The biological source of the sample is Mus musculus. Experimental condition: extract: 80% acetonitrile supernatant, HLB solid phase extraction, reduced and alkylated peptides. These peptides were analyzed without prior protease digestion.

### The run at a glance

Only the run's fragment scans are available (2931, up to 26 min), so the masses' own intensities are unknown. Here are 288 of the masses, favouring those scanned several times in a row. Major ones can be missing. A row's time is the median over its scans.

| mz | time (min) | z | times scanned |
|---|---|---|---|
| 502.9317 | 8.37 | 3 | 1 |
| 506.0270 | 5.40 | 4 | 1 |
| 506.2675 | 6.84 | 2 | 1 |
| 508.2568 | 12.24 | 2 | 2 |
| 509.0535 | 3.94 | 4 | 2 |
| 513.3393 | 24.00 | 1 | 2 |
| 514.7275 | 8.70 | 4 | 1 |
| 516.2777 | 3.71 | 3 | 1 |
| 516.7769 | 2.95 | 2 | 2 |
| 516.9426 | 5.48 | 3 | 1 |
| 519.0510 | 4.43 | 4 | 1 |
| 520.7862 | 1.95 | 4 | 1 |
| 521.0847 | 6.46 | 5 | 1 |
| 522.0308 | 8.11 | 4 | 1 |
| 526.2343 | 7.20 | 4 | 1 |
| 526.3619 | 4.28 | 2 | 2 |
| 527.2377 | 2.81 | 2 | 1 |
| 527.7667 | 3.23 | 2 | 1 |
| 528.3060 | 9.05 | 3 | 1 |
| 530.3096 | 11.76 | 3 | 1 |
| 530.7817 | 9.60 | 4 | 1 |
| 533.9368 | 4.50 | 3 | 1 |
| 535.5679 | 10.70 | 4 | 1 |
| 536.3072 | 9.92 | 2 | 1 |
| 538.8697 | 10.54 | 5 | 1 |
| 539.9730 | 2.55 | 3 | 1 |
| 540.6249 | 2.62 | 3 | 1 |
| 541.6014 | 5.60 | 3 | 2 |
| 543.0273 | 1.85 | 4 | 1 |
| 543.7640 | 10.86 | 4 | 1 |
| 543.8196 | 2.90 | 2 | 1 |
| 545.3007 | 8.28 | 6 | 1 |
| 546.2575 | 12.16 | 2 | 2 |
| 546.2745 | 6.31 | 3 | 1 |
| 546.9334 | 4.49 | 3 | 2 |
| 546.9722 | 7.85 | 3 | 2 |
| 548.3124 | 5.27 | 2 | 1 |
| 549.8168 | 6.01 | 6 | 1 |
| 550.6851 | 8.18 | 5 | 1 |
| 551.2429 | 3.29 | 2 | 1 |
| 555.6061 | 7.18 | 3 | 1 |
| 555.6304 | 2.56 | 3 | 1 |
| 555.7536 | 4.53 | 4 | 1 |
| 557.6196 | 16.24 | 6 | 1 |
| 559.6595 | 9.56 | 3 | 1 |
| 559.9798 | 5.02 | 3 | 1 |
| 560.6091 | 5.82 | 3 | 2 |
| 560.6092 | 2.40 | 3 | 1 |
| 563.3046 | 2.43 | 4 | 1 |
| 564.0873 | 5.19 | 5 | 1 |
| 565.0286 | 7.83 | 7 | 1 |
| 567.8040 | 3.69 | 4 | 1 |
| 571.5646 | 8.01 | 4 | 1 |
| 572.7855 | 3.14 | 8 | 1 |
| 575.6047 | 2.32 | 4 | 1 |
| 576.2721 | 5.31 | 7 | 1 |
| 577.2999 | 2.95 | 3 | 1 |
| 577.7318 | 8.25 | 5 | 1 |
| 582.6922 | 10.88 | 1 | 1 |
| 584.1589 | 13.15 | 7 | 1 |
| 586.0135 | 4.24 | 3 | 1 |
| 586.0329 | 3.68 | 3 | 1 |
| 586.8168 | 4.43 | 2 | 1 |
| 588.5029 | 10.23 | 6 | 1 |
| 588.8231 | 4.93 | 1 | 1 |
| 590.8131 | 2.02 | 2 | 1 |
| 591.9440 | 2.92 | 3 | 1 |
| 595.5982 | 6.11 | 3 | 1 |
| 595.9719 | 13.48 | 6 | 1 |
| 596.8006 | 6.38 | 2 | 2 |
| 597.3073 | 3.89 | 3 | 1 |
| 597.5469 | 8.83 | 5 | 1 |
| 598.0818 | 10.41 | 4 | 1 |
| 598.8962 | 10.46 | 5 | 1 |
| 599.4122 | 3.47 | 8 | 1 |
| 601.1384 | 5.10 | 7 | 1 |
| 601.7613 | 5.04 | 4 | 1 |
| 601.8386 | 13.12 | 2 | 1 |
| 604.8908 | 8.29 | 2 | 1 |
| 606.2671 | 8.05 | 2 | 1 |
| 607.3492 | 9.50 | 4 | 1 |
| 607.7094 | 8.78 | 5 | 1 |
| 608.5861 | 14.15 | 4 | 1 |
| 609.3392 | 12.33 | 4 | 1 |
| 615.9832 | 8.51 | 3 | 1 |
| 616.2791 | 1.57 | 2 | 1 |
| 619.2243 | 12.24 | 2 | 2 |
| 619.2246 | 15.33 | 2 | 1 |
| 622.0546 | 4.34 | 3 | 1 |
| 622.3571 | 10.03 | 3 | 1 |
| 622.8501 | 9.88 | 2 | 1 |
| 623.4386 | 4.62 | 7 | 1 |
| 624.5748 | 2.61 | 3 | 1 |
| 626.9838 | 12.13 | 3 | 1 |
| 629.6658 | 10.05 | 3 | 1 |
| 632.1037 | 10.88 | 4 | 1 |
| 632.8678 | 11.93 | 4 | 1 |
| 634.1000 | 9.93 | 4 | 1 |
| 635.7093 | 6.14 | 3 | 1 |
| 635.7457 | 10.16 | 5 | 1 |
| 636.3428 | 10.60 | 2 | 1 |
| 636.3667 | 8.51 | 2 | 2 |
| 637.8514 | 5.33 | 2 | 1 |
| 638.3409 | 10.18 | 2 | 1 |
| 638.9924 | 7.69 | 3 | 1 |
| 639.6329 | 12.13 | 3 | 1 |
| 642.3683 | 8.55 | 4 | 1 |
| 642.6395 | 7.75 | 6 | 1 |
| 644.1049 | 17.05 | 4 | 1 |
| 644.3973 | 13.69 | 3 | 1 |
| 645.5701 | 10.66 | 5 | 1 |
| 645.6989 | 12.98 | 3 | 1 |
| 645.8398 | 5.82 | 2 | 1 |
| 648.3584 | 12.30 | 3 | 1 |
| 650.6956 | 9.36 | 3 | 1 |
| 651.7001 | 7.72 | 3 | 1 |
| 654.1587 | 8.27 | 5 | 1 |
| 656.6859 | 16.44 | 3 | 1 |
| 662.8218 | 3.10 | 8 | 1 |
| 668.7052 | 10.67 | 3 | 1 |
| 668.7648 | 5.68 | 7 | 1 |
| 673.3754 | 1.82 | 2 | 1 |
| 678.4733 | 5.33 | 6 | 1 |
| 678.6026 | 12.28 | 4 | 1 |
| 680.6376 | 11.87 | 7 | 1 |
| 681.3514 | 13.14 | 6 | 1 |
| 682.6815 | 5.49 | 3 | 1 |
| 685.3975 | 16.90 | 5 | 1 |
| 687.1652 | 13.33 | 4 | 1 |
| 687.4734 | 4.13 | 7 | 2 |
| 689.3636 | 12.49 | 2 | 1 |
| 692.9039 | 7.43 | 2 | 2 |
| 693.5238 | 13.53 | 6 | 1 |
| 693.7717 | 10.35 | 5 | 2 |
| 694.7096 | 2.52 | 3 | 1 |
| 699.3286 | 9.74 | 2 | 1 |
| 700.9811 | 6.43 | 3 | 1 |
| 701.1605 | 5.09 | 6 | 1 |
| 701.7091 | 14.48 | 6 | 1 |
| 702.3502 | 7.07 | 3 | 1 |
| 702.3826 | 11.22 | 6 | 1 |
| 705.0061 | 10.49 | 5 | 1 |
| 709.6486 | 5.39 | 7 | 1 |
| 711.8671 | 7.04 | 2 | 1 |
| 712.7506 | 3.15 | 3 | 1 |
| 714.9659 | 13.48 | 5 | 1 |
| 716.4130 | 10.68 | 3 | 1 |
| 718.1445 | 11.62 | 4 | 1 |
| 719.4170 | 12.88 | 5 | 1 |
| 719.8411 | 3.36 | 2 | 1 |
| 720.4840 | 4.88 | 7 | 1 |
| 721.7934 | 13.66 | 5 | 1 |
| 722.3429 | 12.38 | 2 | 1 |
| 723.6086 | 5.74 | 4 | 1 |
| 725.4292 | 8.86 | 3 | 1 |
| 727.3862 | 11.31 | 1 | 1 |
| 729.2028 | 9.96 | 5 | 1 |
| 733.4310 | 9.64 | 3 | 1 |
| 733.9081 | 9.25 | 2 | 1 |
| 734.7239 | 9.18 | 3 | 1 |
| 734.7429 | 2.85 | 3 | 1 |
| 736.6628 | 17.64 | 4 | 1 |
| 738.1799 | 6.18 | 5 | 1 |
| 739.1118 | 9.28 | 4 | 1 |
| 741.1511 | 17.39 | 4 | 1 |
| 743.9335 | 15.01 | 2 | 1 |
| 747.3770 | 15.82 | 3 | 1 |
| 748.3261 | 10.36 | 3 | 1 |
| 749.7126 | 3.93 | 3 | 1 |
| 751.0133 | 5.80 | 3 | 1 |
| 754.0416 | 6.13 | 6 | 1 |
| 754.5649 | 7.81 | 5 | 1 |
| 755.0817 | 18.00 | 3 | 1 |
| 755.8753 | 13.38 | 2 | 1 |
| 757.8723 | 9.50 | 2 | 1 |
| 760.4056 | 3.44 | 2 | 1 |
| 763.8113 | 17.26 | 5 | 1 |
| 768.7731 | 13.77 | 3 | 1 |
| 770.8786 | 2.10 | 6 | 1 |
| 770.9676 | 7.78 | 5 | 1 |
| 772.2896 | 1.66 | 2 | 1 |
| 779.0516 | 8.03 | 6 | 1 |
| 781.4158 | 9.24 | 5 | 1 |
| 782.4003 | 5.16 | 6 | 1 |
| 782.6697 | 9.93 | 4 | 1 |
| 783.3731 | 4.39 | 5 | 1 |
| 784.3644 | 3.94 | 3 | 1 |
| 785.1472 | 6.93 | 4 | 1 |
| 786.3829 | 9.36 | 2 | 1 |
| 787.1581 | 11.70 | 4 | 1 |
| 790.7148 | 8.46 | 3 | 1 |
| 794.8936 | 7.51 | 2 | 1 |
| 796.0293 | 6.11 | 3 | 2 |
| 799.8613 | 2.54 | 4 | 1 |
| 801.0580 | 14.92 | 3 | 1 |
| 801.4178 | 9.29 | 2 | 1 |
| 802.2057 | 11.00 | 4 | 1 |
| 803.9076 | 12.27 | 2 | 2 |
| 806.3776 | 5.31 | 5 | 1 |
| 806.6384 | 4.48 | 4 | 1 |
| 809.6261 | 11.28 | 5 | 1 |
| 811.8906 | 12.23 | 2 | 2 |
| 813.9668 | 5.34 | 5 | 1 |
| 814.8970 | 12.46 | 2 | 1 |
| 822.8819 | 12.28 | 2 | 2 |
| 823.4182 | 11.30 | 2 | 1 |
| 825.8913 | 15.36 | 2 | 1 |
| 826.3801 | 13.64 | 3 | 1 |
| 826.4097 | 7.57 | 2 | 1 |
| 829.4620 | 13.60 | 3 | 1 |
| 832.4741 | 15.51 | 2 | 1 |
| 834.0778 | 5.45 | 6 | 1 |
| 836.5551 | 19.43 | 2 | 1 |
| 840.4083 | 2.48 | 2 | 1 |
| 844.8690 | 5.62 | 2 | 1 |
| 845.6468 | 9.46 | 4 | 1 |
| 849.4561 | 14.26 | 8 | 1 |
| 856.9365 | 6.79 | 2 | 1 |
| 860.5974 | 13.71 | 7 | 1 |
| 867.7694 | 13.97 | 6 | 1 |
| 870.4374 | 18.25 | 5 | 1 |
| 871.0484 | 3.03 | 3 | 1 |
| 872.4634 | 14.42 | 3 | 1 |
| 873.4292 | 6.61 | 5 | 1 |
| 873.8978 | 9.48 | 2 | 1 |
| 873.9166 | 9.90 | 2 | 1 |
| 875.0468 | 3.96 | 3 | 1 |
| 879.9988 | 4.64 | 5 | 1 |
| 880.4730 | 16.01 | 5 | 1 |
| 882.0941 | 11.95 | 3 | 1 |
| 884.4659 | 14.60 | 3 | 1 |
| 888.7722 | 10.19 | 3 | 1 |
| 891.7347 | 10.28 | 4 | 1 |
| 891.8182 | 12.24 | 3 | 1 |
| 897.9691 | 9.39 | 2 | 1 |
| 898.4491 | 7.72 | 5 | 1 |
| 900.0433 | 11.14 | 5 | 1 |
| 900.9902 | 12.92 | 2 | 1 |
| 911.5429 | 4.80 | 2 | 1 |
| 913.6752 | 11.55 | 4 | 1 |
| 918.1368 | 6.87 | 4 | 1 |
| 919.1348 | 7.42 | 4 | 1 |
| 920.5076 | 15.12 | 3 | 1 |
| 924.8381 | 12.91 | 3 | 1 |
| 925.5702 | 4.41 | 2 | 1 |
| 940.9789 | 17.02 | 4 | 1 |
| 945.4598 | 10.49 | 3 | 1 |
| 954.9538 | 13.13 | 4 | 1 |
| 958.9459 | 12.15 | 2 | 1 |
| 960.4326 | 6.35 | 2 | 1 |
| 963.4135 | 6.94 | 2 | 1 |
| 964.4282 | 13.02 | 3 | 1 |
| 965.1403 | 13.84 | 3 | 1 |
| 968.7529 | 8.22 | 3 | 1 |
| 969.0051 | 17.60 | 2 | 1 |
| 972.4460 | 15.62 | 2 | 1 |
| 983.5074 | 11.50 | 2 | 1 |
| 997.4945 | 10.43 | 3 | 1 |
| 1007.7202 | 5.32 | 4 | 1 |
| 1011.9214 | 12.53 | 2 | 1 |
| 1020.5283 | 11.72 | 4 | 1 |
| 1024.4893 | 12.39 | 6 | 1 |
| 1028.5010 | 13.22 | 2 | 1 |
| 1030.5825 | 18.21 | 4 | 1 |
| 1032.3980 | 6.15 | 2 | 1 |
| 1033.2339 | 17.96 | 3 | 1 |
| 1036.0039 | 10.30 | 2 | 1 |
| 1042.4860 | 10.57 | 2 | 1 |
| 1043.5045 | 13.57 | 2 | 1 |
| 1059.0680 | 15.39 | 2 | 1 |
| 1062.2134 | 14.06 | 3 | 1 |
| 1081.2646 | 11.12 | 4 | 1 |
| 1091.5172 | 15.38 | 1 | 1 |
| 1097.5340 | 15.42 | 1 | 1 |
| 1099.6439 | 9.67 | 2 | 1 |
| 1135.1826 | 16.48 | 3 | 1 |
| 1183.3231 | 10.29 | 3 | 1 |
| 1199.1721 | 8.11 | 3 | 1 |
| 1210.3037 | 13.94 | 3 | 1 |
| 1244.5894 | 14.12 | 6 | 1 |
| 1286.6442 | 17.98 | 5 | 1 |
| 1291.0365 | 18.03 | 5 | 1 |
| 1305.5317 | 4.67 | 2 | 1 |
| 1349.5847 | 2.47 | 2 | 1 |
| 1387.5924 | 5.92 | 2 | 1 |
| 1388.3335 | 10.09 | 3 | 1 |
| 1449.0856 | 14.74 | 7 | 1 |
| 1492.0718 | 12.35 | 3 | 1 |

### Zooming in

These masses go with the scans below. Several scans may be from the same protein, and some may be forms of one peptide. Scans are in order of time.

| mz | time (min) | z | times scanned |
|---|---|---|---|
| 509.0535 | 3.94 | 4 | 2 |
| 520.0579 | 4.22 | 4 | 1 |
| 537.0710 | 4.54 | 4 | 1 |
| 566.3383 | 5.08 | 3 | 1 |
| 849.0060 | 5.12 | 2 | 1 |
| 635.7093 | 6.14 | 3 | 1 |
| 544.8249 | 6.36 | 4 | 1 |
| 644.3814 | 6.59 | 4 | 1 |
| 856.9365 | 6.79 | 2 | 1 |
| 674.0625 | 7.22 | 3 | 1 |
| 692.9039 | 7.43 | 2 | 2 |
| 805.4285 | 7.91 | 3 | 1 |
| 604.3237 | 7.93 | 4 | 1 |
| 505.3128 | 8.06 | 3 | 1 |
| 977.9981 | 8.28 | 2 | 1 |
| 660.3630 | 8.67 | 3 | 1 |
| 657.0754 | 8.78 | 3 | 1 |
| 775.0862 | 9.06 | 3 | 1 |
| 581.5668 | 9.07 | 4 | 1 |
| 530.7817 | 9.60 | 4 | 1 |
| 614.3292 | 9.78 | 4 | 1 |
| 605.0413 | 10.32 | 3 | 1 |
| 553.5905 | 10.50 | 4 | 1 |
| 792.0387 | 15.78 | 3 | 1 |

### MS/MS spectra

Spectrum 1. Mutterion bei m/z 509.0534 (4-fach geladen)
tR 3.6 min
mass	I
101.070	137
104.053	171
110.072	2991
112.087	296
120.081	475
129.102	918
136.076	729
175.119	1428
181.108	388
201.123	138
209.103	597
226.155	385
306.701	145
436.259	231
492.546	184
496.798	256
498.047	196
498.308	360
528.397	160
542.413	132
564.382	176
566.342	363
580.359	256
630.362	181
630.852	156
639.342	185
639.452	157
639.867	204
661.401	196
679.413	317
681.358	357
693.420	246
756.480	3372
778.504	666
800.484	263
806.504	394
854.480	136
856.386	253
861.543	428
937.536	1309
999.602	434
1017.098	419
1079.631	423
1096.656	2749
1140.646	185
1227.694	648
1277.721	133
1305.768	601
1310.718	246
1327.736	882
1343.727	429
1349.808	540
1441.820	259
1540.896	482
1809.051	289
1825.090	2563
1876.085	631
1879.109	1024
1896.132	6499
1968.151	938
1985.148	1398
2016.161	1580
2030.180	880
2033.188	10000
Best hit: HAKRVTIMPKDIQLARR (very high)
Source protein: Histone H3.2 (H3c2, P84228) (or a close relative)
Ions assigned:
* 175.119 = y(1)
* 756.480 = y(6)
* 436.259 = y(7)^2
* 999.602 = y(8)
* 1096.656 = y(9)
* 1227.694 = y(10)
* 1441.820 = y(12)
* 1540.896 = y(13)
* 566.342 = y(14)^3
* 1825.090 = y(15)
* 1896.132 = y(16)
* 209.103 = b(2)
* 693.420 = b(6)
* 806.504 = b(7)
* 937.536 = b(8)
* 1277.721 = b(11)
* 498.308 = y(4)-NH3
* 854.480 = y(7)-NH3
* 1079.631 = y(9)-NH3
* 1879.109 = y(16)-NH3
* 630.362 = b(11)-H2O^2
* 630.852 = b(11)-NH3^2
* 181.108 = a(2)
* 778.504 = a(7)
* 1017.098 = parent^2
* 2033.188 = parent
* 201.123 = internal-VT
* 226.155 = internal-PK
* 101.070 = Q immonium
* 104.053 = M immonium
* 110.072 = H immonium
* 112.087 = R-NH3 immonium

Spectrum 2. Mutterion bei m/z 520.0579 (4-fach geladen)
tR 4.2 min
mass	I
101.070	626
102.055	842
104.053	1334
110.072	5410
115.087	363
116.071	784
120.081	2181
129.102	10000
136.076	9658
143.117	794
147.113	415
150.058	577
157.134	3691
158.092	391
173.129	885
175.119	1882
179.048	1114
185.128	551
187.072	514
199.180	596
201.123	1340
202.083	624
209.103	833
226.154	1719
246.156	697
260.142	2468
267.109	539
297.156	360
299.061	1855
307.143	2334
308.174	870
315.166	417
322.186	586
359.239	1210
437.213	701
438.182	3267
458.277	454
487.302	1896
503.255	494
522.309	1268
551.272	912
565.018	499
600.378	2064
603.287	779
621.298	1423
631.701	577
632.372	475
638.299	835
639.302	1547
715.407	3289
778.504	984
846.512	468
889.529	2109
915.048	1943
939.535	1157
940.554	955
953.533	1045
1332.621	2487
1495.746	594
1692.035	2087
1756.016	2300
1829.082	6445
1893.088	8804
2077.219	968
Best hit: AIHAKRVTIM(+15.99)PKDIQLAR (very high)
Source protein: Histone H3.2 (H3c2, P84228) (or a close relative)
Ions assigned:
* 175.119 = y(1)
* 246.156 = y(2)
* 359.239 = y(3)
* 487.302 = y(4)
* 600.378 = y(5)
* 715.407 = y(6)
* 940.554 = y(8)
* 1756.016 = y(15)
* 1893.088 = y(16)
* 631.701 = y(16)^3
* 185.128 = b(2)
* 322.186 = b(3)
* 158.092 = y(1)-NH3
* 1829.082 = y(16)-CH4SO
* 157.134 = a(2)
* 101.070 = Q immonium
* 104.053 = M immonium
* 110.072 = H immonium

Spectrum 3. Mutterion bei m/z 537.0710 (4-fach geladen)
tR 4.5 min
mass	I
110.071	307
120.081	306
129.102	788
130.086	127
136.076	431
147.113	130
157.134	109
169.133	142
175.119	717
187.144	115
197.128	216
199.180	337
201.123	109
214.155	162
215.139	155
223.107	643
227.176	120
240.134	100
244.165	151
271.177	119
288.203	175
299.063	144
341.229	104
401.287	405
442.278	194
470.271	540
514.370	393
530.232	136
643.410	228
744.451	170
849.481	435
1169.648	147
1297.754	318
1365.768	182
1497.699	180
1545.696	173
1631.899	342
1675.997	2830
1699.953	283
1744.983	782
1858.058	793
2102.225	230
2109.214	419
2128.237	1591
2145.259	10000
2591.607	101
Best hit: ALREIRRYQKSTELLIR (very high)
Source protein: Histone H3.2 (H3c2, P84228) (or a close relative)
Ions assigned:
* 175.119 = y(1)
* 288.203 = y(2)
* 401.287 = y(3)
* 514.370 = y(4)
* 643.410 = y(5)
* 1675.997 = y(13)
* 341.229 = b(3)
* 470.271 = b(4)
* 1631.899 = b(13)
* 1744.983 = b(14)
* 1858.058 = b(15)
* 271.177 = y(2)-NH3
* 1169.648 = b(9)-NH3
* 1297.754 = b(10)-NH3
* 157.134 = a(2)
* 442.278 = a(4)
* 2145.259 = parent
* 136.076 = Y immonium

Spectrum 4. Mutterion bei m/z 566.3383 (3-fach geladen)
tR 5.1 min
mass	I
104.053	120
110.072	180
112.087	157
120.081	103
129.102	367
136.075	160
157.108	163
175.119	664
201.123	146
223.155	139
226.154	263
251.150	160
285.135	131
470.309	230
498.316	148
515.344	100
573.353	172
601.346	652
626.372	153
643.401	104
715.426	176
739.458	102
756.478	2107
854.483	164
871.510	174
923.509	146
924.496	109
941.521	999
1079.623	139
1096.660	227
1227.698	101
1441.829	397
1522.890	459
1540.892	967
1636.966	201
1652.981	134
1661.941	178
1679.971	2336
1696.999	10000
Relative to scan 1, the neutral mass is about 336.19 Da lighter. Recurring here: that scan's y(1), y(6), y(9), y(10), y(12) and y(13). Moved by the same mass: that scan's b(7) to 470.309 (b(4) here), b(8) to 601.346 (b(5) here), b(11) to 941.521 (b(8) here).
Best hit: RVTIMPKDIQLARR (very high)
Source protein: Histone H3.2 (H3c2, P84228) (or a close relative)
Ions assigned:
* 175.119 = y(1)
* 515.344 = y(4)
* 643.401 = y(5)
* 756.478 = y(6)
* 871.510 = y(7)
* 1096.660 = y(9)
* 1227.698 = y(10)
* 1441.829 = y(12)
* 1540.892 = y(13)
* 470.309 = b(4)
* 601.346 = b(5)
* 941.521 = b(8)
* 1522.890 = b(13)
* 157.108 = y(1)-H2O
* 498.316 = y(4)-NH3
* 626.372 = y(5)-NH3
* 739.458 = y(6)-NH3
* 854.483 = y(7)-NH3
* 1079.623 = y(9)-NH3
* 120.081 = b(2)-NH3^2
* 923.509 = b(8)-H2O
* 924.496 = b(8)-NH3
* 573.353 = a(5)
* 1696.999 = parent
* 104.053 = M immonium
* 112.087 = R-NH3 immonium

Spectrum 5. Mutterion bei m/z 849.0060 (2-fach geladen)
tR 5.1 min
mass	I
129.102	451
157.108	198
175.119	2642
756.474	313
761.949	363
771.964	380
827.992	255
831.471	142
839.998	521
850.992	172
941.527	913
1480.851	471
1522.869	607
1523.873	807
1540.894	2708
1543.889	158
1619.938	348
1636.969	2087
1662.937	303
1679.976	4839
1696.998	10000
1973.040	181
Same neutral mass as scan 4, at another charge and at about the same time. The peaks in common include that scan's b(8), b(13), y(1), y(6) and y(13).
Best hit: RVTIMPKDIQLARR (low)
Source protein: Histone H3.2 (H3c2, P84228) (or a close relative), if the peptide is right
Ions assigned:
* 175.119 = y(1)
* 756.474 = y(6)
* 1540.894 = y(13)
* 941.527 = b(8)
* 1522.869 = b(13)
* 761.949 = b(13)^2
* 157.108 = y(1)-H2O
* 1523.873 = y(13)-NH3
* 839.998 = parent-H2O^2
* 1696.998 = parent

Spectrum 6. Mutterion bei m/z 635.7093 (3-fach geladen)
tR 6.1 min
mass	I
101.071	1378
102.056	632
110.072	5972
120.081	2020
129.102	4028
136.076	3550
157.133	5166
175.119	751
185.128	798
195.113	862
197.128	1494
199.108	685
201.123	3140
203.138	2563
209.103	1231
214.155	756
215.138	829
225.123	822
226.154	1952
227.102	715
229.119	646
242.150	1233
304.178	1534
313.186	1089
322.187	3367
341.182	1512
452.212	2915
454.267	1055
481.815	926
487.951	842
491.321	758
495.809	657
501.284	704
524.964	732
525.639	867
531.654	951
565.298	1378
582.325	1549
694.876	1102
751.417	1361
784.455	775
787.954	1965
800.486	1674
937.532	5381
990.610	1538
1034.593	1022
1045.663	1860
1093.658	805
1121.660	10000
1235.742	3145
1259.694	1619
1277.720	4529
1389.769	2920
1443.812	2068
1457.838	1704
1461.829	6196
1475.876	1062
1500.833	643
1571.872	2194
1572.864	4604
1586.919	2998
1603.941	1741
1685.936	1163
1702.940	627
Best hit: AIHAKRVTIMPKDIQLA (high)
Source protein: Histone H3.2 (H3c2, P84228) (or a close relative)
Ions assigned:
* 203.138 = y(2)
* 784.455 = y(7)
* 185.128 = b(2)
* 322.187 = b(3)
* 990.610 = b(9)
* 495.809 = b(9)^2
* 1121.660 = b(10)
* 1461.829 = b(13)
* 787.954 = b(14)^2
* 313.186 = y(3)-H2O
* 304.178 = b(3)-H2O
* 1443.812 = b(13)-H2O
* 1685.936 = b(15)-NH3
* 157.133 = a(2)
* 1093.658 = a(10)
* 341.182 = internal-PKD
* 454.267 = internal-PKDI
* 582.325 = internal-PKDIQ
* 101.071 = Q immonium
* 110.072 = H immonium

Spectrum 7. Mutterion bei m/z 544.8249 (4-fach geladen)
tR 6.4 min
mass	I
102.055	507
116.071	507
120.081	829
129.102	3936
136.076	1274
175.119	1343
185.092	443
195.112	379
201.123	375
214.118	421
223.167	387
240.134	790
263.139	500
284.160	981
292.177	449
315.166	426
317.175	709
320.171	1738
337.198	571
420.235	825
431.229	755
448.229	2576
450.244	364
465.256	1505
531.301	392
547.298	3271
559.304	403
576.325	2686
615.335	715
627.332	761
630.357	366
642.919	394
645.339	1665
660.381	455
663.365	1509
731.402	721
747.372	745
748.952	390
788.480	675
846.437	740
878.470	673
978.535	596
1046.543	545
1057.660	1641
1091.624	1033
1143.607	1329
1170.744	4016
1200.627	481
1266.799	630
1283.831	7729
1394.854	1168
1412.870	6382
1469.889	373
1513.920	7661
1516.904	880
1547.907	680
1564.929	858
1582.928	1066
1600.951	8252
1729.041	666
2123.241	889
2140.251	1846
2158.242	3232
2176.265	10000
Best hit: RYQKSTELLIRKLPFQR (very high)
Source protein: Histone H3.2 (H3c2, P84228) (or a close relative)
Ions assigned:
* 175.119 = y(1)
* 450.244 = y(3)
* 547.298 = y(4)
* 660.381 = y(5)
* 788.480 = y(6)
* 1057.660 = y(8)
* 1170.744 = y(9)
* 1283.831 = y(10)
* 1412.870 = y(11)
* 1513.920 = y(12)
* 1600.951 = y(13)
* 1729.041 = y(14)
* 320.171 = b(2)
* 448.229 = b(3)
* 576.325 = b(4)
* 1516.904 = b(12)
* 1266.799 = y(10)-NH3
* 1394.854 = y(11)-H2O
* 748.952 = y(12)-NH3^2
* 1582.928 = y(13)-H2O
* 645.339 = b(5)-H2O
* 747.372 = b(6)-NH3
* 292.177 = a(2)
* 420.235 = a(3)
* 2176.265 = parent
* 102.055 = E immonium
* 120.081 = F immonium
* 136.076 = Y immonium

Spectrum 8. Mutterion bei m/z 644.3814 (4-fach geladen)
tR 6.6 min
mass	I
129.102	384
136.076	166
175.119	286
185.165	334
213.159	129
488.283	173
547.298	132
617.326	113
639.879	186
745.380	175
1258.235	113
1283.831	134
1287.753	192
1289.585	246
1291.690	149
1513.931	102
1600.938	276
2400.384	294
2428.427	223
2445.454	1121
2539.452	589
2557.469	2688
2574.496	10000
Against scan 7, the neutral mass is about 398.23 Da heavier. Recurring here: that scan's y(1), y(4), y(10), y(12) and y(13).
Best hit: EIRRYQKSTELLIRKLPFQR (high)
Source protein: Histone H3.2 (H3c2, P84228) (or a close relative)
Ions assigned:
* 175.119 = y(1)
* 547.298 = y(4)
* 1283.831 = y(10)
* 1513.931 = y(12)
* 1600.938 = y(13)
* 2445.454 = y(19)
* 2400.384 = b(19)
* 2428.427 = y(19)-NH3
* 639.879 = parent-H2O^4
* 1287.753 = parent^2
* 2574.496 = parent
* 136.076 = Y immonium

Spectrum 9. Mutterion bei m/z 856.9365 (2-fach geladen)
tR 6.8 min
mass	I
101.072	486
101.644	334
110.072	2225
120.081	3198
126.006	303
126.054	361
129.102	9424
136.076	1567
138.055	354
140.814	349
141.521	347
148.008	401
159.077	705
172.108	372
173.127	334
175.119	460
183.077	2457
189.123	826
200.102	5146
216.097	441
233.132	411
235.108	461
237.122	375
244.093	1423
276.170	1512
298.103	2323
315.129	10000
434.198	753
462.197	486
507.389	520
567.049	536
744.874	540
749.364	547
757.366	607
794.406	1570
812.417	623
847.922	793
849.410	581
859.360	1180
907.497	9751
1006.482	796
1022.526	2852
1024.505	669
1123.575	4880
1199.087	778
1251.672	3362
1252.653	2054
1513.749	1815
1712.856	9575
Best hit: AQDFKTDLRFQSSAV (very high)
Source protein: Histone H3.2 (H3c2, P84228) (or a close relative)
Ions assigned:
* 189.123 = y(2)
* 794.406 = y(7)
* 907.497 = y(8)
* 1022.526 = y(9)
* 1123.575 = y(10)
* 1251.672 = y(11)
* 1513.749 = y(13)
* 200.102 = b(2)
* 315.129 = b(3)
* 462.197 = b(4)
* 183.077 = b(2)-NH3
* 298.103 = b(3)-NH3
* 172.108 = a(2)
* 847.922 = parent-H2O^2
* 1712.856 = parent
* 159.077 = internal-SA
* 216.097 = internal-QS
* 244.093 = internal-QD
* 276.170 = internal-FK
* 101.072 = Q immonium
* 120.081 = F immonium

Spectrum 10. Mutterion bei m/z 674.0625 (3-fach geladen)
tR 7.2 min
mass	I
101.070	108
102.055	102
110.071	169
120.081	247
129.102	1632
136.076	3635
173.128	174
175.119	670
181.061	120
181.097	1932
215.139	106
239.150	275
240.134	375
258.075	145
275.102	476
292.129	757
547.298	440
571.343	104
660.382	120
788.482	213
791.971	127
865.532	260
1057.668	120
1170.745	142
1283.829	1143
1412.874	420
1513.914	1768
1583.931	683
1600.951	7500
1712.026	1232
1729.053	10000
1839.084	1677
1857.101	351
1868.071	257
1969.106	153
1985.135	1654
Compared with scan 7, this peptide measures about 156.10 Da lighter. Shared peaks include that scan's y(6), y(8), y(9), y(10), y(11), y(12), y(13) and y(14). Shifted by that mass: scan 7's b(3) to 292.129 (b(2) here).
Best hit: YQKSTELLIRKLPFQR (very high)
Source protein: Histone H3.2 (H3c2, P84228) (or a close relative)
Ions assigned:
* 175.119 = y(1)
* 547.298 = y(4)
* 660.382 = y(5)
* 788.482 = y(6)
* 1057.668 = y(8)
* 1170.745 = y(9)
* 1283.829 = y(10)
* 1412.874 = y(11)
* 1513.914 = y(12)
* 1600.951 = y(13)
* 1729.053 = y(14)
* 1857.101 = y(15)
* 292.129 = b(2)
* 1583.931 = y(13)-NH3
* 791.971 = y(13)-H2O^2
* 1712.026 = y(14)-NH3
* 1839.084 = y(15)-H2O
* 275.102 = b(2)-NH3
* 101.070 = Q immonium
* 102.055 = E immonium
* 120.081 = F immonium
* 136.076 = Y immonium

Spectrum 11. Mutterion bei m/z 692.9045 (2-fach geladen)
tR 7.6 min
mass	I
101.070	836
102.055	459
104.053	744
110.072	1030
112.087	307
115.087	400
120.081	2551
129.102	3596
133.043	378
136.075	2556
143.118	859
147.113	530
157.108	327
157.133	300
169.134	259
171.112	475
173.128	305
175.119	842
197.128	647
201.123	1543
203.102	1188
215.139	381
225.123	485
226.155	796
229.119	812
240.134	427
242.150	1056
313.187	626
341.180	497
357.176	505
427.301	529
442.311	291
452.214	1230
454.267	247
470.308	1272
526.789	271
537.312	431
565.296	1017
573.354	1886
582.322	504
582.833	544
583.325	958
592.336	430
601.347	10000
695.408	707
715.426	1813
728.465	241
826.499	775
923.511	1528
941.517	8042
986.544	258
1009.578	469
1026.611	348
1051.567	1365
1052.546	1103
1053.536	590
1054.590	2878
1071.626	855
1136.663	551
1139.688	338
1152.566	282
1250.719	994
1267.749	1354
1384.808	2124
Compared with scan 4, this peptide measures about 312.20 Da lighter. Recurring here: scan 4's b(4), b(5) and b(8).
Best hit: RVTIMPKDIQLA (high)
Source protein: Histone H3.2 (H3c2, P84228) (or a close relative)
Ions assigned:
* 470.308 = b(4)
* 601.347 = b(5)
* 826.499 = b(7)
* 941.517 = b(8)
* 1054.590 = b(9)
* 313.187 = y(3)-H2O
* 923.511 = b(8)-H2O
* 582.833 = b(10)-H2O^2
* 583.325 = b(10)-NH3^2
* 442.311 = a(4)
* 573.354 = a(5)
* 1026.611 = a(9)
* 341.180 = internal-PKD
* 357.176 = internal-DIQ
* 454.267 = internal-PKDI
* 582.322 = internal-PKDIQ
* 695.408 = internal-PKDIQL
* 101.070 = Q immonium
* 104.053 = M immonium
* 112.087 = R-NH3 immonium

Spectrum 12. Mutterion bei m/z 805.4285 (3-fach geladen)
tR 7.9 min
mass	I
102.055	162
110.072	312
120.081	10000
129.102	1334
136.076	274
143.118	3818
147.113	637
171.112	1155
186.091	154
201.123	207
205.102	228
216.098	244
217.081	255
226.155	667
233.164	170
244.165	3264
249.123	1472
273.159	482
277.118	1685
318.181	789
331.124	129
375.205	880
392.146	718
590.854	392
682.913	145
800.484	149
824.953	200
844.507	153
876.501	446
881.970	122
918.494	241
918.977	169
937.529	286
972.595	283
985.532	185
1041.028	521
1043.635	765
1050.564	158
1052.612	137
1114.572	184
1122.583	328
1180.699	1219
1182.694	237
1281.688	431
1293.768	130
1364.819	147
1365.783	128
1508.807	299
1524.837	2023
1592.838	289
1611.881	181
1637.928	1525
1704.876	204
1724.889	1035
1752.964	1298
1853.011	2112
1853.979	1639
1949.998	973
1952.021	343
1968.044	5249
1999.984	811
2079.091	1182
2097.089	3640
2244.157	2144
Best hit: GLFEDTNLC(+57.02)AIHAKRVTIMPK (very high)
Source protein: Histone H3.2 (H3c2, P84228) (or a close relative)
Ions assigned:
* 147.113 = y(1)
* 244.165 = y(2)
* 375.205 = y(3)
* 844.507 = y(7)
* 972.595 = y(8)
* 1043.635 = y(9)
* 1180.699 = y(10)
* 590.854 = y(10)^2
* 1293.768 = y(11)
* 1364.819 = y(12)
* 682.913 = y(12)^2
* 1524.837 = y(13)
* 1637.928 = y(14)
* 876.501 = y(15)^2
* 1853.011 = y(16)
* 1968.044 = y(17)
* 2097.089 = y(18)
* 2244.157 = y(19)
* 1122.583 = y(19)^2
* 171.112 = b(2)
* 318.181 = b(3)
* 129.102 = y(1)-H2O
* 226.155 = y(2)-H2O
* 918.494 = y(16)-NH3^2
* 2079.091 = y(18)-H2O
* 143.118 = a(2)
* 201.123 = internal-VT
* 216.098 = internal-TN
* 217.081 = internal-DT
* 249.123 = internal-FE-CO
* 277.118 = internal-FE
* 331.124 = internal-DTN
* 392.146 = internal-FED
* 102.055 = E immonium
* 110.072 = H immonium
* 120.081 = F immonium

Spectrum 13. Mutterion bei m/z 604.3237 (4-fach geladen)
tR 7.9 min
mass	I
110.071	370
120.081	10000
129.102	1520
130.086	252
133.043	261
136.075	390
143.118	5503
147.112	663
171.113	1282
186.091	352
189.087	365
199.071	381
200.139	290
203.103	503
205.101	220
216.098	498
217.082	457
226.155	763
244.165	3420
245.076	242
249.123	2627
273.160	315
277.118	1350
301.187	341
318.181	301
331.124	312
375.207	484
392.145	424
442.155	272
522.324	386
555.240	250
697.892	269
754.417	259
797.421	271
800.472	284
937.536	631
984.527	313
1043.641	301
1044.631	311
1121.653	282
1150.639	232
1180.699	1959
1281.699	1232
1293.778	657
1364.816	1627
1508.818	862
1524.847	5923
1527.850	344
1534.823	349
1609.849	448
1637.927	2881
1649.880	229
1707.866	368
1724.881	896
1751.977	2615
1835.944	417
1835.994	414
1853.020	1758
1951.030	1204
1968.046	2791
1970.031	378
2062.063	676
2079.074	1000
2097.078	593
The same neutral mass as scan 12, in a different charge state and at about the same time. The peaks in common include scan 12's y(10), y(11), y(12), y(13), y(14), y(16), y(17) and y(18).
Best hit: GLFEDTNLC(+57.02)AIHAKRVTIMPK (very high)
Source protein: Histone H3.2 (H3c2, P84228) (or a close relative)
Ions assigned:
* 147.112 = y(1)
* 244.165 = y(2)
* 375.207 = y(3)
* 1043.641 = y(9)
* 522.324 = y(9)^2
* 1180.699 = y(10)
* 1293.778 = y(11)
* 1364.816 = y(12)
* 1524.847 = y(13)
* 1637.927 = y(14)
* 1751.977 = y(15)
* 1853.020 = y(16)
* 1968.046 = y(17)
* 984.527 = y(17)^2
* 2097.078 = y(18)
* 171.113 = b(2)
* 318.181 = b(3)
* 129.102 = y(1)-H2O
* 130.086 = y(1)-NH3
* 226.155 = y(2)-H2O
* 754.417 = y(13)-NH3^2
* 1835.994 = y(16)-NH3
* 1951.030 = y(17)-NH3
* 2079.074 = y(18)-H2O
* 143.118 = a(2)
* 189.087 = internal-DT-CO
* 199.071 = internal-DT-H2O
* 200.139 = internal-AK
* 216.098 = internal-TN
* 217.082 = internal-DT
* 245.076 = internal-ED
* 249.123 = internal-FE-CO
* 277.118 = internal-FE
* 331.124 = internal-DTN
* 392.145 = internal-FED
* 110.071 = H immonium
* 120.081 = F immonium
* 133.043 = C(cam) immonium

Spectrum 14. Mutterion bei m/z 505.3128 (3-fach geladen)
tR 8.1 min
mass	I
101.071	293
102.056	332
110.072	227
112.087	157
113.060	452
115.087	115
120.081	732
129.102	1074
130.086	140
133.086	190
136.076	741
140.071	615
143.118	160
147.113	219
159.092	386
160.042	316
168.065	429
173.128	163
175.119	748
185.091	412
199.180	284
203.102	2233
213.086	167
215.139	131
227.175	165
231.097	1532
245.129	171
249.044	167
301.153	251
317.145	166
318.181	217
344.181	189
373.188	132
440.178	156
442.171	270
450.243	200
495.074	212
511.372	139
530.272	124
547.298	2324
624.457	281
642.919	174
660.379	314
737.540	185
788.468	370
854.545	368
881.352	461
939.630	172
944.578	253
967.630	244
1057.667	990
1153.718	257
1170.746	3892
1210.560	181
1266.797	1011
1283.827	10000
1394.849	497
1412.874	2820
Against scan 10, this peptide measures about 506.25 Da lighter. Recurring here: that scan's y(1), y(4), y(5), y(8), y(9), y(10) and y(11).
Best hit: TELLIRKLPFQR (very high)
Source protein: Histone H3.2 (H3c2, P84228) (or a close relative)
Ions assigned:
* 175.119 = y(1)
* 450.243 = y(3)
* 547.298 = y(4)
* 660.379 = y(5)
* 944.578 = y(7)
* 1057.667 = y(8)
* 1170.746 = y(9)
* 1283.827 = y(10)
* 1412.874 = y(11)
* 231.097 = b(2)
* 344.181 = b(3)
* 854.545 = b(7)
* 967.630 = b(8)
* 530.272 = y(4)-NH3
* 1153.718 = y(9)-NH3
* 1266.797 = y(10)-NH3
* 1394.849 = y(11)-H2O
* 213.086 = b(2)-H2O
* 203.102 = a(2)
* 939.630 = a(8)
* 199.180 = internal-LL-CO
* 227.175 = internal-LL
* 245.129 = internal-PF
* 373.188 = internal-PFQ
* 511.372 = internal-LIRK
* 101.071 = Q immonium
* 102.056 = E immonium
* 112.087 = R-NH3 immonium
* 120.081 = F immonium

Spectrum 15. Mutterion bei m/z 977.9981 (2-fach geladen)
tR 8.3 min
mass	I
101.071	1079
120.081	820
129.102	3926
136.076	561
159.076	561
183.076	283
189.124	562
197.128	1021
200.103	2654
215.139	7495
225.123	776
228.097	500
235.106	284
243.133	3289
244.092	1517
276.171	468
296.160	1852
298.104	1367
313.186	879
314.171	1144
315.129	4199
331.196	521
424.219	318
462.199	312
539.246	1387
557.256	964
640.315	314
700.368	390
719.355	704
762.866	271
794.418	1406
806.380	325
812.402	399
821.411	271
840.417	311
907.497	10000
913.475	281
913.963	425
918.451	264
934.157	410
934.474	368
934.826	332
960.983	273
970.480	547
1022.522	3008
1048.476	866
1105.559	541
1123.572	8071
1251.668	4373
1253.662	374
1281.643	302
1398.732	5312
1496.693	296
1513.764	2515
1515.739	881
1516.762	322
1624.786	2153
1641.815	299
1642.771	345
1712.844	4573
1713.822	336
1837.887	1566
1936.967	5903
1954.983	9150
Relative to scan 9, this peptide measures about 242.12 Da heavier. Recurring here: that scan's y(2), y(7), y(8), y(9), y(10), y(11) and y(13). Shifted by that mass: scan 9's b(3) to 557.256 (b(5) here).
Best hit: EIAQDFKTDLRFQSSAV (very high)
Source protein: Histone H3.2 (H3c2, P84228) (or a close relative)
Ions assigned:
* 189.124 = y(2)
* 794.418 = y(7)
* 907.497 = y(8)
* 1022.522 = y(9)
* 1123.572 = y(10)
* 1251.668 = y(11)
* 1398.732 = y(12)
* 1513.764 = y(13)
* 1641.815 = y(14)
* 821.411 = y(14)^2
* 1712.844 = y(15)
* 913.475 = y(16)^2
* 243.133 = b(2)
* 314.171 = b(3)
* 557.256 = b(5)
* 840.417 = b(14)^2
* 1837.887 = b(16)
* 1105.559 = y(10)-H2O
* 1624.786 = y(14)-NH3
* 812.402 = y(14)-H2O^2
* 225.123 = b(2)-H2O
* 296.160 = b(3)-H2O
* 424.219 = b(4)-H2O
* 539.246 = b(5)-H2O
* 215.139 = a(2)
* 1954.983 = parent
* 159.076 = internal-SA
* 200.103 = internal-AQ
* 244.092 = internal-QD
* 276.171 = internal-FK
* 313.186 = internal-IAQ
* 315.129 = internal-AQD
* 462.199 = internal-AQDF
* 101.071 = Q immonium
* 120.081 = F immonium

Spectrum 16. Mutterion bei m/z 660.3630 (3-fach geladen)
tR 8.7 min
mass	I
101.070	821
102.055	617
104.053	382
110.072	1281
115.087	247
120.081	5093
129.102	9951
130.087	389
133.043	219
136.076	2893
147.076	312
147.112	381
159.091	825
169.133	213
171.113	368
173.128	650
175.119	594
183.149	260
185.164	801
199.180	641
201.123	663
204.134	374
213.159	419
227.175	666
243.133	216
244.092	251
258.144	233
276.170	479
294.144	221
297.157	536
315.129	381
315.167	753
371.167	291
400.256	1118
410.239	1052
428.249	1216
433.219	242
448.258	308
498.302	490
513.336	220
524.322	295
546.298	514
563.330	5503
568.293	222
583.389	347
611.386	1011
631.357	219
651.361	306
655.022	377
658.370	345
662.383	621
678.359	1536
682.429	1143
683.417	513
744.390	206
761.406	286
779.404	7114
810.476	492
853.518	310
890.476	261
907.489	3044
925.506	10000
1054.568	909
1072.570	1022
Best hit: LVREIAQDFKTDLRFQ (very high)
Source protein: Histone H3.2 (H3c2, P84228) (or a close relative)
Ions assigned:
* 147.076 = y(1)
* 294.144 = y(2)
* 563.330 = y(4)
* 678.359 = y(5)
* 779.404 = y(6)
* 907.489 = y(7)
* 1054.568 = y(8)
* 213.159 = b(2)
* 498.302 = b(4)
* 611.386 = b(5)
* 682.429 = b(6)
* 810.476 = b(7)
* 925.506 = b(8)
* 1072.570 = b(9)
* 651.361 = b(11)^2
* 433.219 = y(3)-NH3
* 546.298 = y(4)-NH3
* 890.476 = y(7)-NH3
* 185.164 = a(2)
* 583.389 = a(5)
* 243.133 = internal-EI
* 244.092 = internal-QD
* 276.170 = internal-FK
* 315.129 = internal-AQD
* 101.070 = Q immonium
* 102.055 = E immonium
* 120.081 = F immonium

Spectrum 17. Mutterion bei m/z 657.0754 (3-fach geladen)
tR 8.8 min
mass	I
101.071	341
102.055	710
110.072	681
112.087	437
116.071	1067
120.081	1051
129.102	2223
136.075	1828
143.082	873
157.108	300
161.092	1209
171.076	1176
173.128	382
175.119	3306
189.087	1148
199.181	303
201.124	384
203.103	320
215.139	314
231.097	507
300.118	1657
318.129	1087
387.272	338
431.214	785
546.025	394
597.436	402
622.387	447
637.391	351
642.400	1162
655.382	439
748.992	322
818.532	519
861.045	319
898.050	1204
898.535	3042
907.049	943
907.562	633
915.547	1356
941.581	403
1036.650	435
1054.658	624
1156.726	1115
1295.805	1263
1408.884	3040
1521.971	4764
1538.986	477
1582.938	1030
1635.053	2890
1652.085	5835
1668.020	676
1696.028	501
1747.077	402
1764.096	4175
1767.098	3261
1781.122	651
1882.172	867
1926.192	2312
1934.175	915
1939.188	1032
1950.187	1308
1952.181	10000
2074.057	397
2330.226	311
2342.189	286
Best hit: STELLIRKLPFQRLVR (very high)
Source protein: Histone H3.2 (H3c2, P84228) (or a close relative)
Ions assigned:
* 175.119 = y(1)
* 387.272 = y(3)
* 915.547 = y(7)
* 1156.726 = y(9)
* 1538.986 = y(12)
* 1652.085 = y(13)
* 1781.122 = y(14)
* 1882.172 = y(15)
* 189.087 = b(2)
* 318.129 = b(3)
* 431.214 = b(4)
* 941.581 = b(8)
* 1054.658 = b(9)
* 1582.938 = b(13)
* 1696.028 = b(14)
* 898.050 = b(15)^2
* 157.108 = y(1)-H2O
* 898.535 = y(7)-NH3
* 1295.805 = y(10)-NH3
* 1408.884 = y(11)-NH3
* 1521.971 = y(12)-NH3
* 1635.053 = y(13)-NH3
* 1764.096 = y(14)-NH3
* 171.076 = b(2)-H2O
* 300.118 = b(3)-H2O
* 1036.650 = b(9)-H2O
* 161.092 = a(2)
* 1668.020 = a(14)
* 203.103 = internal-TE-CO
* 231.097 = internal-TE
* 101.071 = Q immonium
* 102.055 = E immonium
* 112.087 = R-NH3 immonium
* 120.081 = F immonium

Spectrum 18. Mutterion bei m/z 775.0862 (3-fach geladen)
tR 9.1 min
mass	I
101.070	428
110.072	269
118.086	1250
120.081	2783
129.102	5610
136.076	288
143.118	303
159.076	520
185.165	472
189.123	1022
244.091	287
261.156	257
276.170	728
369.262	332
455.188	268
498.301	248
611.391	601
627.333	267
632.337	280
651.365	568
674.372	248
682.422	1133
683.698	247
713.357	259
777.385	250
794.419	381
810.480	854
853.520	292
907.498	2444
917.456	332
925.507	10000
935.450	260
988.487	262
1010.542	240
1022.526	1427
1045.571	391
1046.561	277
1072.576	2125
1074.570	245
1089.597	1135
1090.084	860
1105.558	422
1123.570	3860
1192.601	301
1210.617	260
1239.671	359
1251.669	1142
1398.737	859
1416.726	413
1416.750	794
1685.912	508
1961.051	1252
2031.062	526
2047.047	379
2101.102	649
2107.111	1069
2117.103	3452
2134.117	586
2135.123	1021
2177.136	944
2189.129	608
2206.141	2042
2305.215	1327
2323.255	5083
Relative to scan 16, this peptide measures about 344.17 Da heavier. Recurring here: scan 16's b(4), b(5), b(6), b(7), b(8), b(9) and b(11)^2. Moved by the same mass: that scan's y(4) to 907.498 (y(8) here), y(5) to 1022.526 (y(9) here), y(6) to 1123.570 (y(10) here), y(7) to 1251.669 (y(11) here), y(8) to 1398.737 (y(12) here).
Best hit: LVREIAQDFKTDLRFQSSAV (very high)
Source protein: Histone H3.2 (H3c2, P84228) (or a close relative)
Ions assigned:
* 118.086 = y(1)
* 189.123 = y(2)
* 794.419 = y(7)
* 907.498 = y(8)
* 1022.526 = y(9)
* 1123.570 = y(10)
* 1251.669 = y(11)
* 1398.737 = y(12)
* 369.262 = b(3)
* 498.301 = b(4)
* 611.391 = b(5)
* 682.422 = b(6)
* 810.480 = b(7)
* 925.507 = b(8)
* 1072.576 = b(9)
* 651.365 = b(11)^2
* 1416.750 = b(12)
* 1685.912 = b(14)
* 1961.051 = b(16)
* 2135.123 = b(18)
* 2206.141 = b(19)
* 777.385 = y(7)-NH3
* 1105.558 = y(10)-H2O
* 2031.062 = b(17)-NH3
* 2117.103 = b(18)-H2O
* 2189.129 = b(19)-NH3
* 185.165 = a(2)
* 159.076 = internal-SA
* 244.091 = internal-QD
* 276.170 = internal-FK
* 101.070 = Q immonium
* 120.081 = F immonium

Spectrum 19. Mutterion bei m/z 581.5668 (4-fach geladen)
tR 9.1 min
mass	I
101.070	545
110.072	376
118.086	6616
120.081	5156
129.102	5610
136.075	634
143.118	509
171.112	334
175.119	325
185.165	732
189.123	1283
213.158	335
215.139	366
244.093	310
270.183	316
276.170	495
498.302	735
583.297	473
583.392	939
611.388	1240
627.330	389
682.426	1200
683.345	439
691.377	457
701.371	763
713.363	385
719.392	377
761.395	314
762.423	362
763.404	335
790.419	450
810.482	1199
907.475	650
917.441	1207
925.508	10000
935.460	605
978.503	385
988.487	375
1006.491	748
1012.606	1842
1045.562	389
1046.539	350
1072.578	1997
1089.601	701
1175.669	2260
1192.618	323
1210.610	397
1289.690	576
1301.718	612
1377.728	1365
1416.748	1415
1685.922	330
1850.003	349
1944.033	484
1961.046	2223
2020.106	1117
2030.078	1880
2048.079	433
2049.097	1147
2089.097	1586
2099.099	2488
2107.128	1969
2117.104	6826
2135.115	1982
Same neutral mass as scan 18, at another charge and at about the same time. Shared peaks include that scan's b(8), b(9), b(12), b(14), b(16), b(18), y(1) and y(2).
Best hit: LVREIAQDFKTDLRFQSSAV (very high)
Source protein: Histone H3.2 (H3c2, P84228) (or a close relative)
Ions assigned:
* 118.086 = y(1)
* 189.123 = y(2)
* 213.158 = b(2)
* 498.302 = b(4)
* 611.388 = b(5)
* 682.426 = b(6)
* 810.482 = b(7)
* 925.508 = b(8)
* 1072.578 = b(9)
* 1301.718 = b(11)
* 1416.748 = b(12)
* 1685.922 = b(14)
* 1961.046 = b(16)
* 2048.079 = b(17)
* 2135.115 = b(18)
* 171.112 = y(2)-H2O
* 1944.033 = b(16)-NH3
* 2030.078 = b(17)-H2O
* 2117.104 = b(18)-H2O
* 185.165 = a(2)
* 583.392 = a(5)
* 2107.128 = a(18)
* 244.093 = internal-QD
* 276.170 = internal-FK
* 101.070 = Q immonium
* 120.081 = F immonium

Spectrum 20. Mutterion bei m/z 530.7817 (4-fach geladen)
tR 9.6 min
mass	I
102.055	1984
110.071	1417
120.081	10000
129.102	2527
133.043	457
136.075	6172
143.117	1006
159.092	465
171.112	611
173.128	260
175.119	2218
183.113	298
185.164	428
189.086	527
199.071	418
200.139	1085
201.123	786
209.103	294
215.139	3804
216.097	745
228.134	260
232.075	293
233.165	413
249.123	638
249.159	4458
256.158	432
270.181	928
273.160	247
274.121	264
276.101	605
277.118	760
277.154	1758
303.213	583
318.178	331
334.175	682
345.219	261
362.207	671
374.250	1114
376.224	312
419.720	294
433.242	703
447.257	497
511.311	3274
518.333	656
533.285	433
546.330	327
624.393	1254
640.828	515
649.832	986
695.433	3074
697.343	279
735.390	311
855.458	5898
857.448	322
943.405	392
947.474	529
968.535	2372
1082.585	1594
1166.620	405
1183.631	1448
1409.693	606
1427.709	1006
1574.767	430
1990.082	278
Best hit: YLVGLFEDTNLC(+57.02)AIHAKR (very high)
Source protein: Histone H3.2 (H3c2, P84228) (or a close relative)
Ions assigned:
* 175.119 = y(1)
* 303.213 = y(2)
* 374.250 = y(3)
* 511.311 = y(4)
* 256.158 = y(4)^2
* 624.393 = y(5)
* 695.433 = y(6)
* 855.458 = y(7)
* 968.535 = y(8)
* 1082.585 = y(9)
* 1183.631 = y(10)
* 649.832 = y(11)^2
* 1427.709 = y(12)
* 1574.767 = y(13)
* 277.154 = b(2)
* 376.224 = b(3)
* 433.242 = b(4)
* 546.330 = b(5)
* 419.720 = y(7)-NH3^2
* 533.285 = y(9)-NH3^2
* 1166.620 = y(10)-NH3
* 640.828 = y(11)-H2O^2
* 1409.693 = y(12)-H2O
* 249.159 = a(2)
* 518.333 = a(5)
* 143.117 = internal-GL-CO
* 171.112 = internal-GL
* 200.139 = internal-AK
* 209.103 = internal-HA
* 216.097 = internal-TN
* 228.134 = internal-NL
* 232.075 = internal-C(+57.02)A
* 249.123 = internal-FE-CO
* 270.181 = internal-LVG
* 274.121 = internal-LC(+57.02)
* 277.118 = internal-FE
* 318.178 = internal-GLF
* 102.055 = E immonium
* 110.071 = H immonium
* 120.081 = F immonium
* 133.043 = C(cam) immonium
* 136.075 = Y immonium

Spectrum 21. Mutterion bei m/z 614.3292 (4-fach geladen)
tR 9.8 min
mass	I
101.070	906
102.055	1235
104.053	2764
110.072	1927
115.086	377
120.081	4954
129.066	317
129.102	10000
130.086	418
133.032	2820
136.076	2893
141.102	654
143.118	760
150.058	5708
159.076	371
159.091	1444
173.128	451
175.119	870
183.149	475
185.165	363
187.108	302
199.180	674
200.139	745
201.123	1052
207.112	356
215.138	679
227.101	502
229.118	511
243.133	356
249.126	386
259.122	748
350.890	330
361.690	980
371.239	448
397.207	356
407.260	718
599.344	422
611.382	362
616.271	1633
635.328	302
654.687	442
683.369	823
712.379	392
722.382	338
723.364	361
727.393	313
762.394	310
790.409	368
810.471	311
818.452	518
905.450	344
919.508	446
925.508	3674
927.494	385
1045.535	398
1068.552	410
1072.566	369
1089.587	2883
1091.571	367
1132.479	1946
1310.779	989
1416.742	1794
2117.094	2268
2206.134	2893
Relative to scan 19, the neutral mass is about 131.05 Da heavier. Recurring here: that scan's b(5), b(7), b(8), b(9) and b(12).
Best hit: LVREIAQDFKTDLRFQSSAVM (high)
Source protein: Histone H3.2 (H3c2, P84228) (or a close relative)
Ions assigned:
* 150.058 = y(1)
* 249.126 = y(2)
* 611.382 = b(5)
* 810.471 = b(7)
* 925.508 = b(8)
* 1072.566 = b(9)
* 1416.742 = b(12)
* 683.369 = b(17)^3
* 712.379 = b(18)^3
* 2206.134 = b(19)
* 2117.094 = b(18)-H2O
* 185.165 = a(2)
* 101.070 = Q immonium
* 102.055 = E immonium
* 104.053 = M immonium
* 120.081 = F immonium

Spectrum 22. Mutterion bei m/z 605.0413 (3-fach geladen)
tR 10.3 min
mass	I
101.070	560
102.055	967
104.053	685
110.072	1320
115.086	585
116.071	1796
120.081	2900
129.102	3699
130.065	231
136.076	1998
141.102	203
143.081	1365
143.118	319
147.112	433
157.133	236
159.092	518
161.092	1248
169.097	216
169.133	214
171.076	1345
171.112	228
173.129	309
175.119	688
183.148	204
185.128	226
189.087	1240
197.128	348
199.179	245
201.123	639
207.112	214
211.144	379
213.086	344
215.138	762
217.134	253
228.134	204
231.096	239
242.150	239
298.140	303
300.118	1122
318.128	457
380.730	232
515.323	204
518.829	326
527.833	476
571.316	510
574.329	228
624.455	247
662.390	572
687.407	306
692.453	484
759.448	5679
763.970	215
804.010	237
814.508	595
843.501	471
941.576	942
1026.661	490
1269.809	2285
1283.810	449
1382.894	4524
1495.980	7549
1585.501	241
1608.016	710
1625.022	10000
Relative to scan 17, this peptide measures about 156.10 Da lighter. Recurring here: scan 17's b(2), b(3) and b(8). Shifted by that mass: scan 17's y(7) to 759.448 (y(6) here), y(12) to 1382.894 (y(11) here), y(13) to 1495.980 (y(12) here), y(14) to 1625.022 (y(13) here).
Best hit: STELLIRKLPFQRLV (very high)
Source protein: Histone H3.2 (H3c2, P84228) (or a close relative)
Ions assigned:
* 515.323 = y(4)
* 662.390 = y(5)
* 759.448 = y(6)
* 1269.809 = y(10)
* 1382.894 = y(11)
* 1495.980 = y(12)
* 1625.022 = y(13)
* 189.087 = b(2)
* 318.128 = b(3)
* 941.576 = b(8)
* 527.833 = b(9)^2
* 804.010 = y(13)-H2O^2
* 171.076 = b(2)-H2O
* 300.118 = b(3)-H2O
* 518.829 = b(9)-H2O^2
* 161.092 = a(2)
* 183.148 = internal-LP-CO
* 211.144 = internal-LP
* 213.086 = internal-TE-H2O
* 231.096 = internal-TE
* 101.070 = Q immonium
* 102.055 = E immonium
* 120.081 = F immonium

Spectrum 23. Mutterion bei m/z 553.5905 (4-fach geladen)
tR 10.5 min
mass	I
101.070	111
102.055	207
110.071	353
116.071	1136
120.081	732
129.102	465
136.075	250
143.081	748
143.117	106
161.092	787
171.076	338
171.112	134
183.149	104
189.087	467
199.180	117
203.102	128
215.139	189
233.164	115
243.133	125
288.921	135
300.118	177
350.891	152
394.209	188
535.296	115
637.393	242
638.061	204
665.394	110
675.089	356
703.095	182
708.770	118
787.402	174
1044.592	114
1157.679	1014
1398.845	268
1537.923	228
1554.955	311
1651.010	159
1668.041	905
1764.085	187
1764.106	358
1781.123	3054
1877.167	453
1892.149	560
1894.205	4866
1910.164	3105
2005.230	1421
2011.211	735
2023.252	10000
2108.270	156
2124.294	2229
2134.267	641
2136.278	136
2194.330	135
Against scan 17, the neutral mass is about 242.13 Da heavier. The peaks in common include that scan's b(2). Shifted by that mass: that scan's y(7) to 1157.679 (y(9) here), y(9) to 1398.845 (y(11) here), y(12) to 1781.123 (y(14) here), y(13) to 1894.205 (y(15) here), y(14) to 2023.252 (y(16) here).
Best hit: STELLIRKLPFQRLVREI (high)
Source protein: Histone H3.2 (H3c2, P84228) (or a close relative)
Ions assigned:
* 1157.679 = y(9)
* 1398.845 = y(11)
* 1554.955 = y(12)
* 1668.041 = y(13)
* 1781.123 = y(14)
* 1894.205 = y(15)
* 2023.252 = y(16)
* 675.089 = y(16)^3
* 2124.294 = y(17)
* 708.770 = y(17)^3
* 189.087 = b(2)
* 243.133 = y(2)-H2O
* 1537.923 = y(12)-NH3
* 1651.010 = y(13)-NH3
* 1764.106 = y(14)-NH3
* 1877.167 = y(15)-NH3
* 2005.230 = y(16)-H2O
* 171.076 = b(2)-H2O
* 300.118 = b(3)-H2O
* 161.092 = a(2)
* 101.070 = Q immonium
* 102.055 = E immonium
* 120.081 = F immonium

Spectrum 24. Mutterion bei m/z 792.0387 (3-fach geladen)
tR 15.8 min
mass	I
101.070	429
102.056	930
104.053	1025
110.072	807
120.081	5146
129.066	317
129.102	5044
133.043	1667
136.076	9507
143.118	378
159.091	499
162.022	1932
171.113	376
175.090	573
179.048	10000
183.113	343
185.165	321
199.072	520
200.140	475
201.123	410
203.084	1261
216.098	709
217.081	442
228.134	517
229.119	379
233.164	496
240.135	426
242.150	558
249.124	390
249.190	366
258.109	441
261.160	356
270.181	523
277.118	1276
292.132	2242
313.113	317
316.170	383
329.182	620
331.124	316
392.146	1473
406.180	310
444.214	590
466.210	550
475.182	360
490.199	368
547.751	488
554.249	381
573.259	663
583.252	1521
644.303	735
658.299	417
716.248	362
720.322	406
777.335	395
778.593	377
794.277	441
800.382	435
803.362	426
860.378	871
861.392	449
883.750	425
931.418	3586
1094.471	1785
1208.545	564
Best hit: MALQEASEAYLVGLFEDTNLC(+57.02) (high)
Source protein: Histone H3.2 (H3c2, P84228)
Ions assigned:
* 179.048 = y(1)
* 292.132 = y(2)
* 406.180 = y(3)
* 203.084 = b(2)
* 316.170 = b(3)
* 644.303 = b(6)
* 860.378 = b(8)
* 931.418 = b(9)
* 1094.471 = b(10)
* 490.199 = y(4)-NH3
* 175.090 = a(2)
* 143.118 = internal-GL-CO
* 171.113 = internal-GL
* 199.072 = internal-SE-H2O
* 200.140 = internal-NL-CO
* 216.098 = internal-TN
* 217.081 = internal-SE
* 228.134 = internal-NL
* 233.164 = internal-LF-CO
* 242.150 = internal-LQ
* 249.124 = internal-FE-CO
* 258.109 = internal-QE
* 261.160 = internal-LF
* 270.181 = internal-LVG
* 277.118 = internal-FE
* 313.113 = internal-DTN-H2O
* 329.182 = internal-TNL
* 331.124 = internal-DTN
* 392.146 = internal-FED
* 101.070 = Q immonium
* 102.056 = E immonium
* 104.053 = M immonium
* 120.081 = F immonium
* 133.043 = C(cam) immonium
* 136.076 = Y immonium

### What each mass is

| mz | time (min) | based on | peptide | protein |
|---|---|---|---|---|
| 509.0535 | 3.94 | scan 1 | HAKRVTIMPKDIQLARR | H3c2 (or a close relative) |
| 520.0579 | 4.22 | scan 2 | AIHAKRVTIM(+15.99)PKDIQLAR | H3c2 (or a close relative) |
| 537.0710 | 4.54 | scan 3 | ALREIRRYQKSTELLIR | H3c2 (or a close relative) |
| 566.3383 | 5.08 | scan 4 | RVTIMPKDIQLARR | H3c2 (or a close relative) |
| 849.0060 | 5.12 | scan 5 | RVTIMPKDIQLARR (uncertain) | H3c2 (or a close relative), if the peptide is right |
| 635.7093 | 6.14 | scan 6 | AIHAKRVTIMPKDIQLA | H3c2 (or a close relative) |
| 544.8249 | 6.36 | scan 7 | RYQKSTELLIRKLPFQR | H3c2 (or a close relative) |
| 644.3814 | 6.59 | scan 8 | EIRRYQKSTELLIRKLPFQR | H3c2 (or a close relative) |
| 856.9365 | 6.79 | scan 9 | AQDFKTDLRFQSSAV | H3c2 (or a close relative) |
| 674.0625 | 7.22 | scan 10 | YQKSTELLIRKLPFQR | H3c2 (or a close relative) |
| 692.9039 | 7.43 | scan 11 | RVTIMPKDIQLA | H3c2 (or a close relative) |
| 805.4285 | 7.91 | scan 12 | GLFEDTNLC(+57.02)AIHAKRVTIMPK | H3c2 (or a close relative) |
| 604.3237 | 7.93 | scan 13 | GLFEDTNLC(+57.02)AIHAKRVTIMPK | H3c2 (or a close relative) |
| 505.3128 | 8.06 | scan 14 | TELLIRKLPFQR | H3c2 (or a close relative) |
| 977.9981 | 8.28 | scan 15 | EIAQDFKTDLRFQSSAV | H3c2 (or a close relative) |
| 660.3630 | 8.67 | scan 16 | LVREIAQDFKTDLRFQ | H3c2 (or a close relative) |
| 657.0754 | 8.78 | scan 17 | STELLIRKLPFQRLVR | H3c2 (or a close relative) |
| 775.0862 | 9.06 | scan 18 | LVREIAQDFKTDLRFQSSAV | H3c2 (or a close relative) |
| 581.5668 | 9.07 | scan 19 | LVREIAQDFKTDLRFQSSAV | H3c2 (or a close relative) |
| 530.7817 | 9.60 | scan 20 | YLVGLFEDTNLC(+57.02)AIHAKR | H3c2 (or a close relative) |
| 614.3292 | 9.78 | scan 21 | LVREIAQDFKTDLRFQSSAVM | H3c2 (or a close relative) |
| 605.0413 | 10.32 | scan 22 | STELLIRKLPFQRLV | H3c2 (or a close relative) |
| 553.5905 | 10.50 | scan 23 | STELLIRKLPFQRLVREI | H3c2 (or a close relative) |
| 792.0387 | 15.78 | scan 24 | MALQEASEAYLVGLFEDTNLC(+57.02) | H3c2 |

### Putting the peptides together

- Scans 1, 2, 3, 4, 6, 7, 8, 9, 10, 11, 12, 13, 14, 15, 16, 17, 18, 19, 20, 21, 22, 23 and 24: 21 peptides of Histone H3.2 (H3c2, P84228). These scans cover residues 48-130 of its 136 residues. 20 of the peptides could also come from a close relative. Scan 5 may belong here too.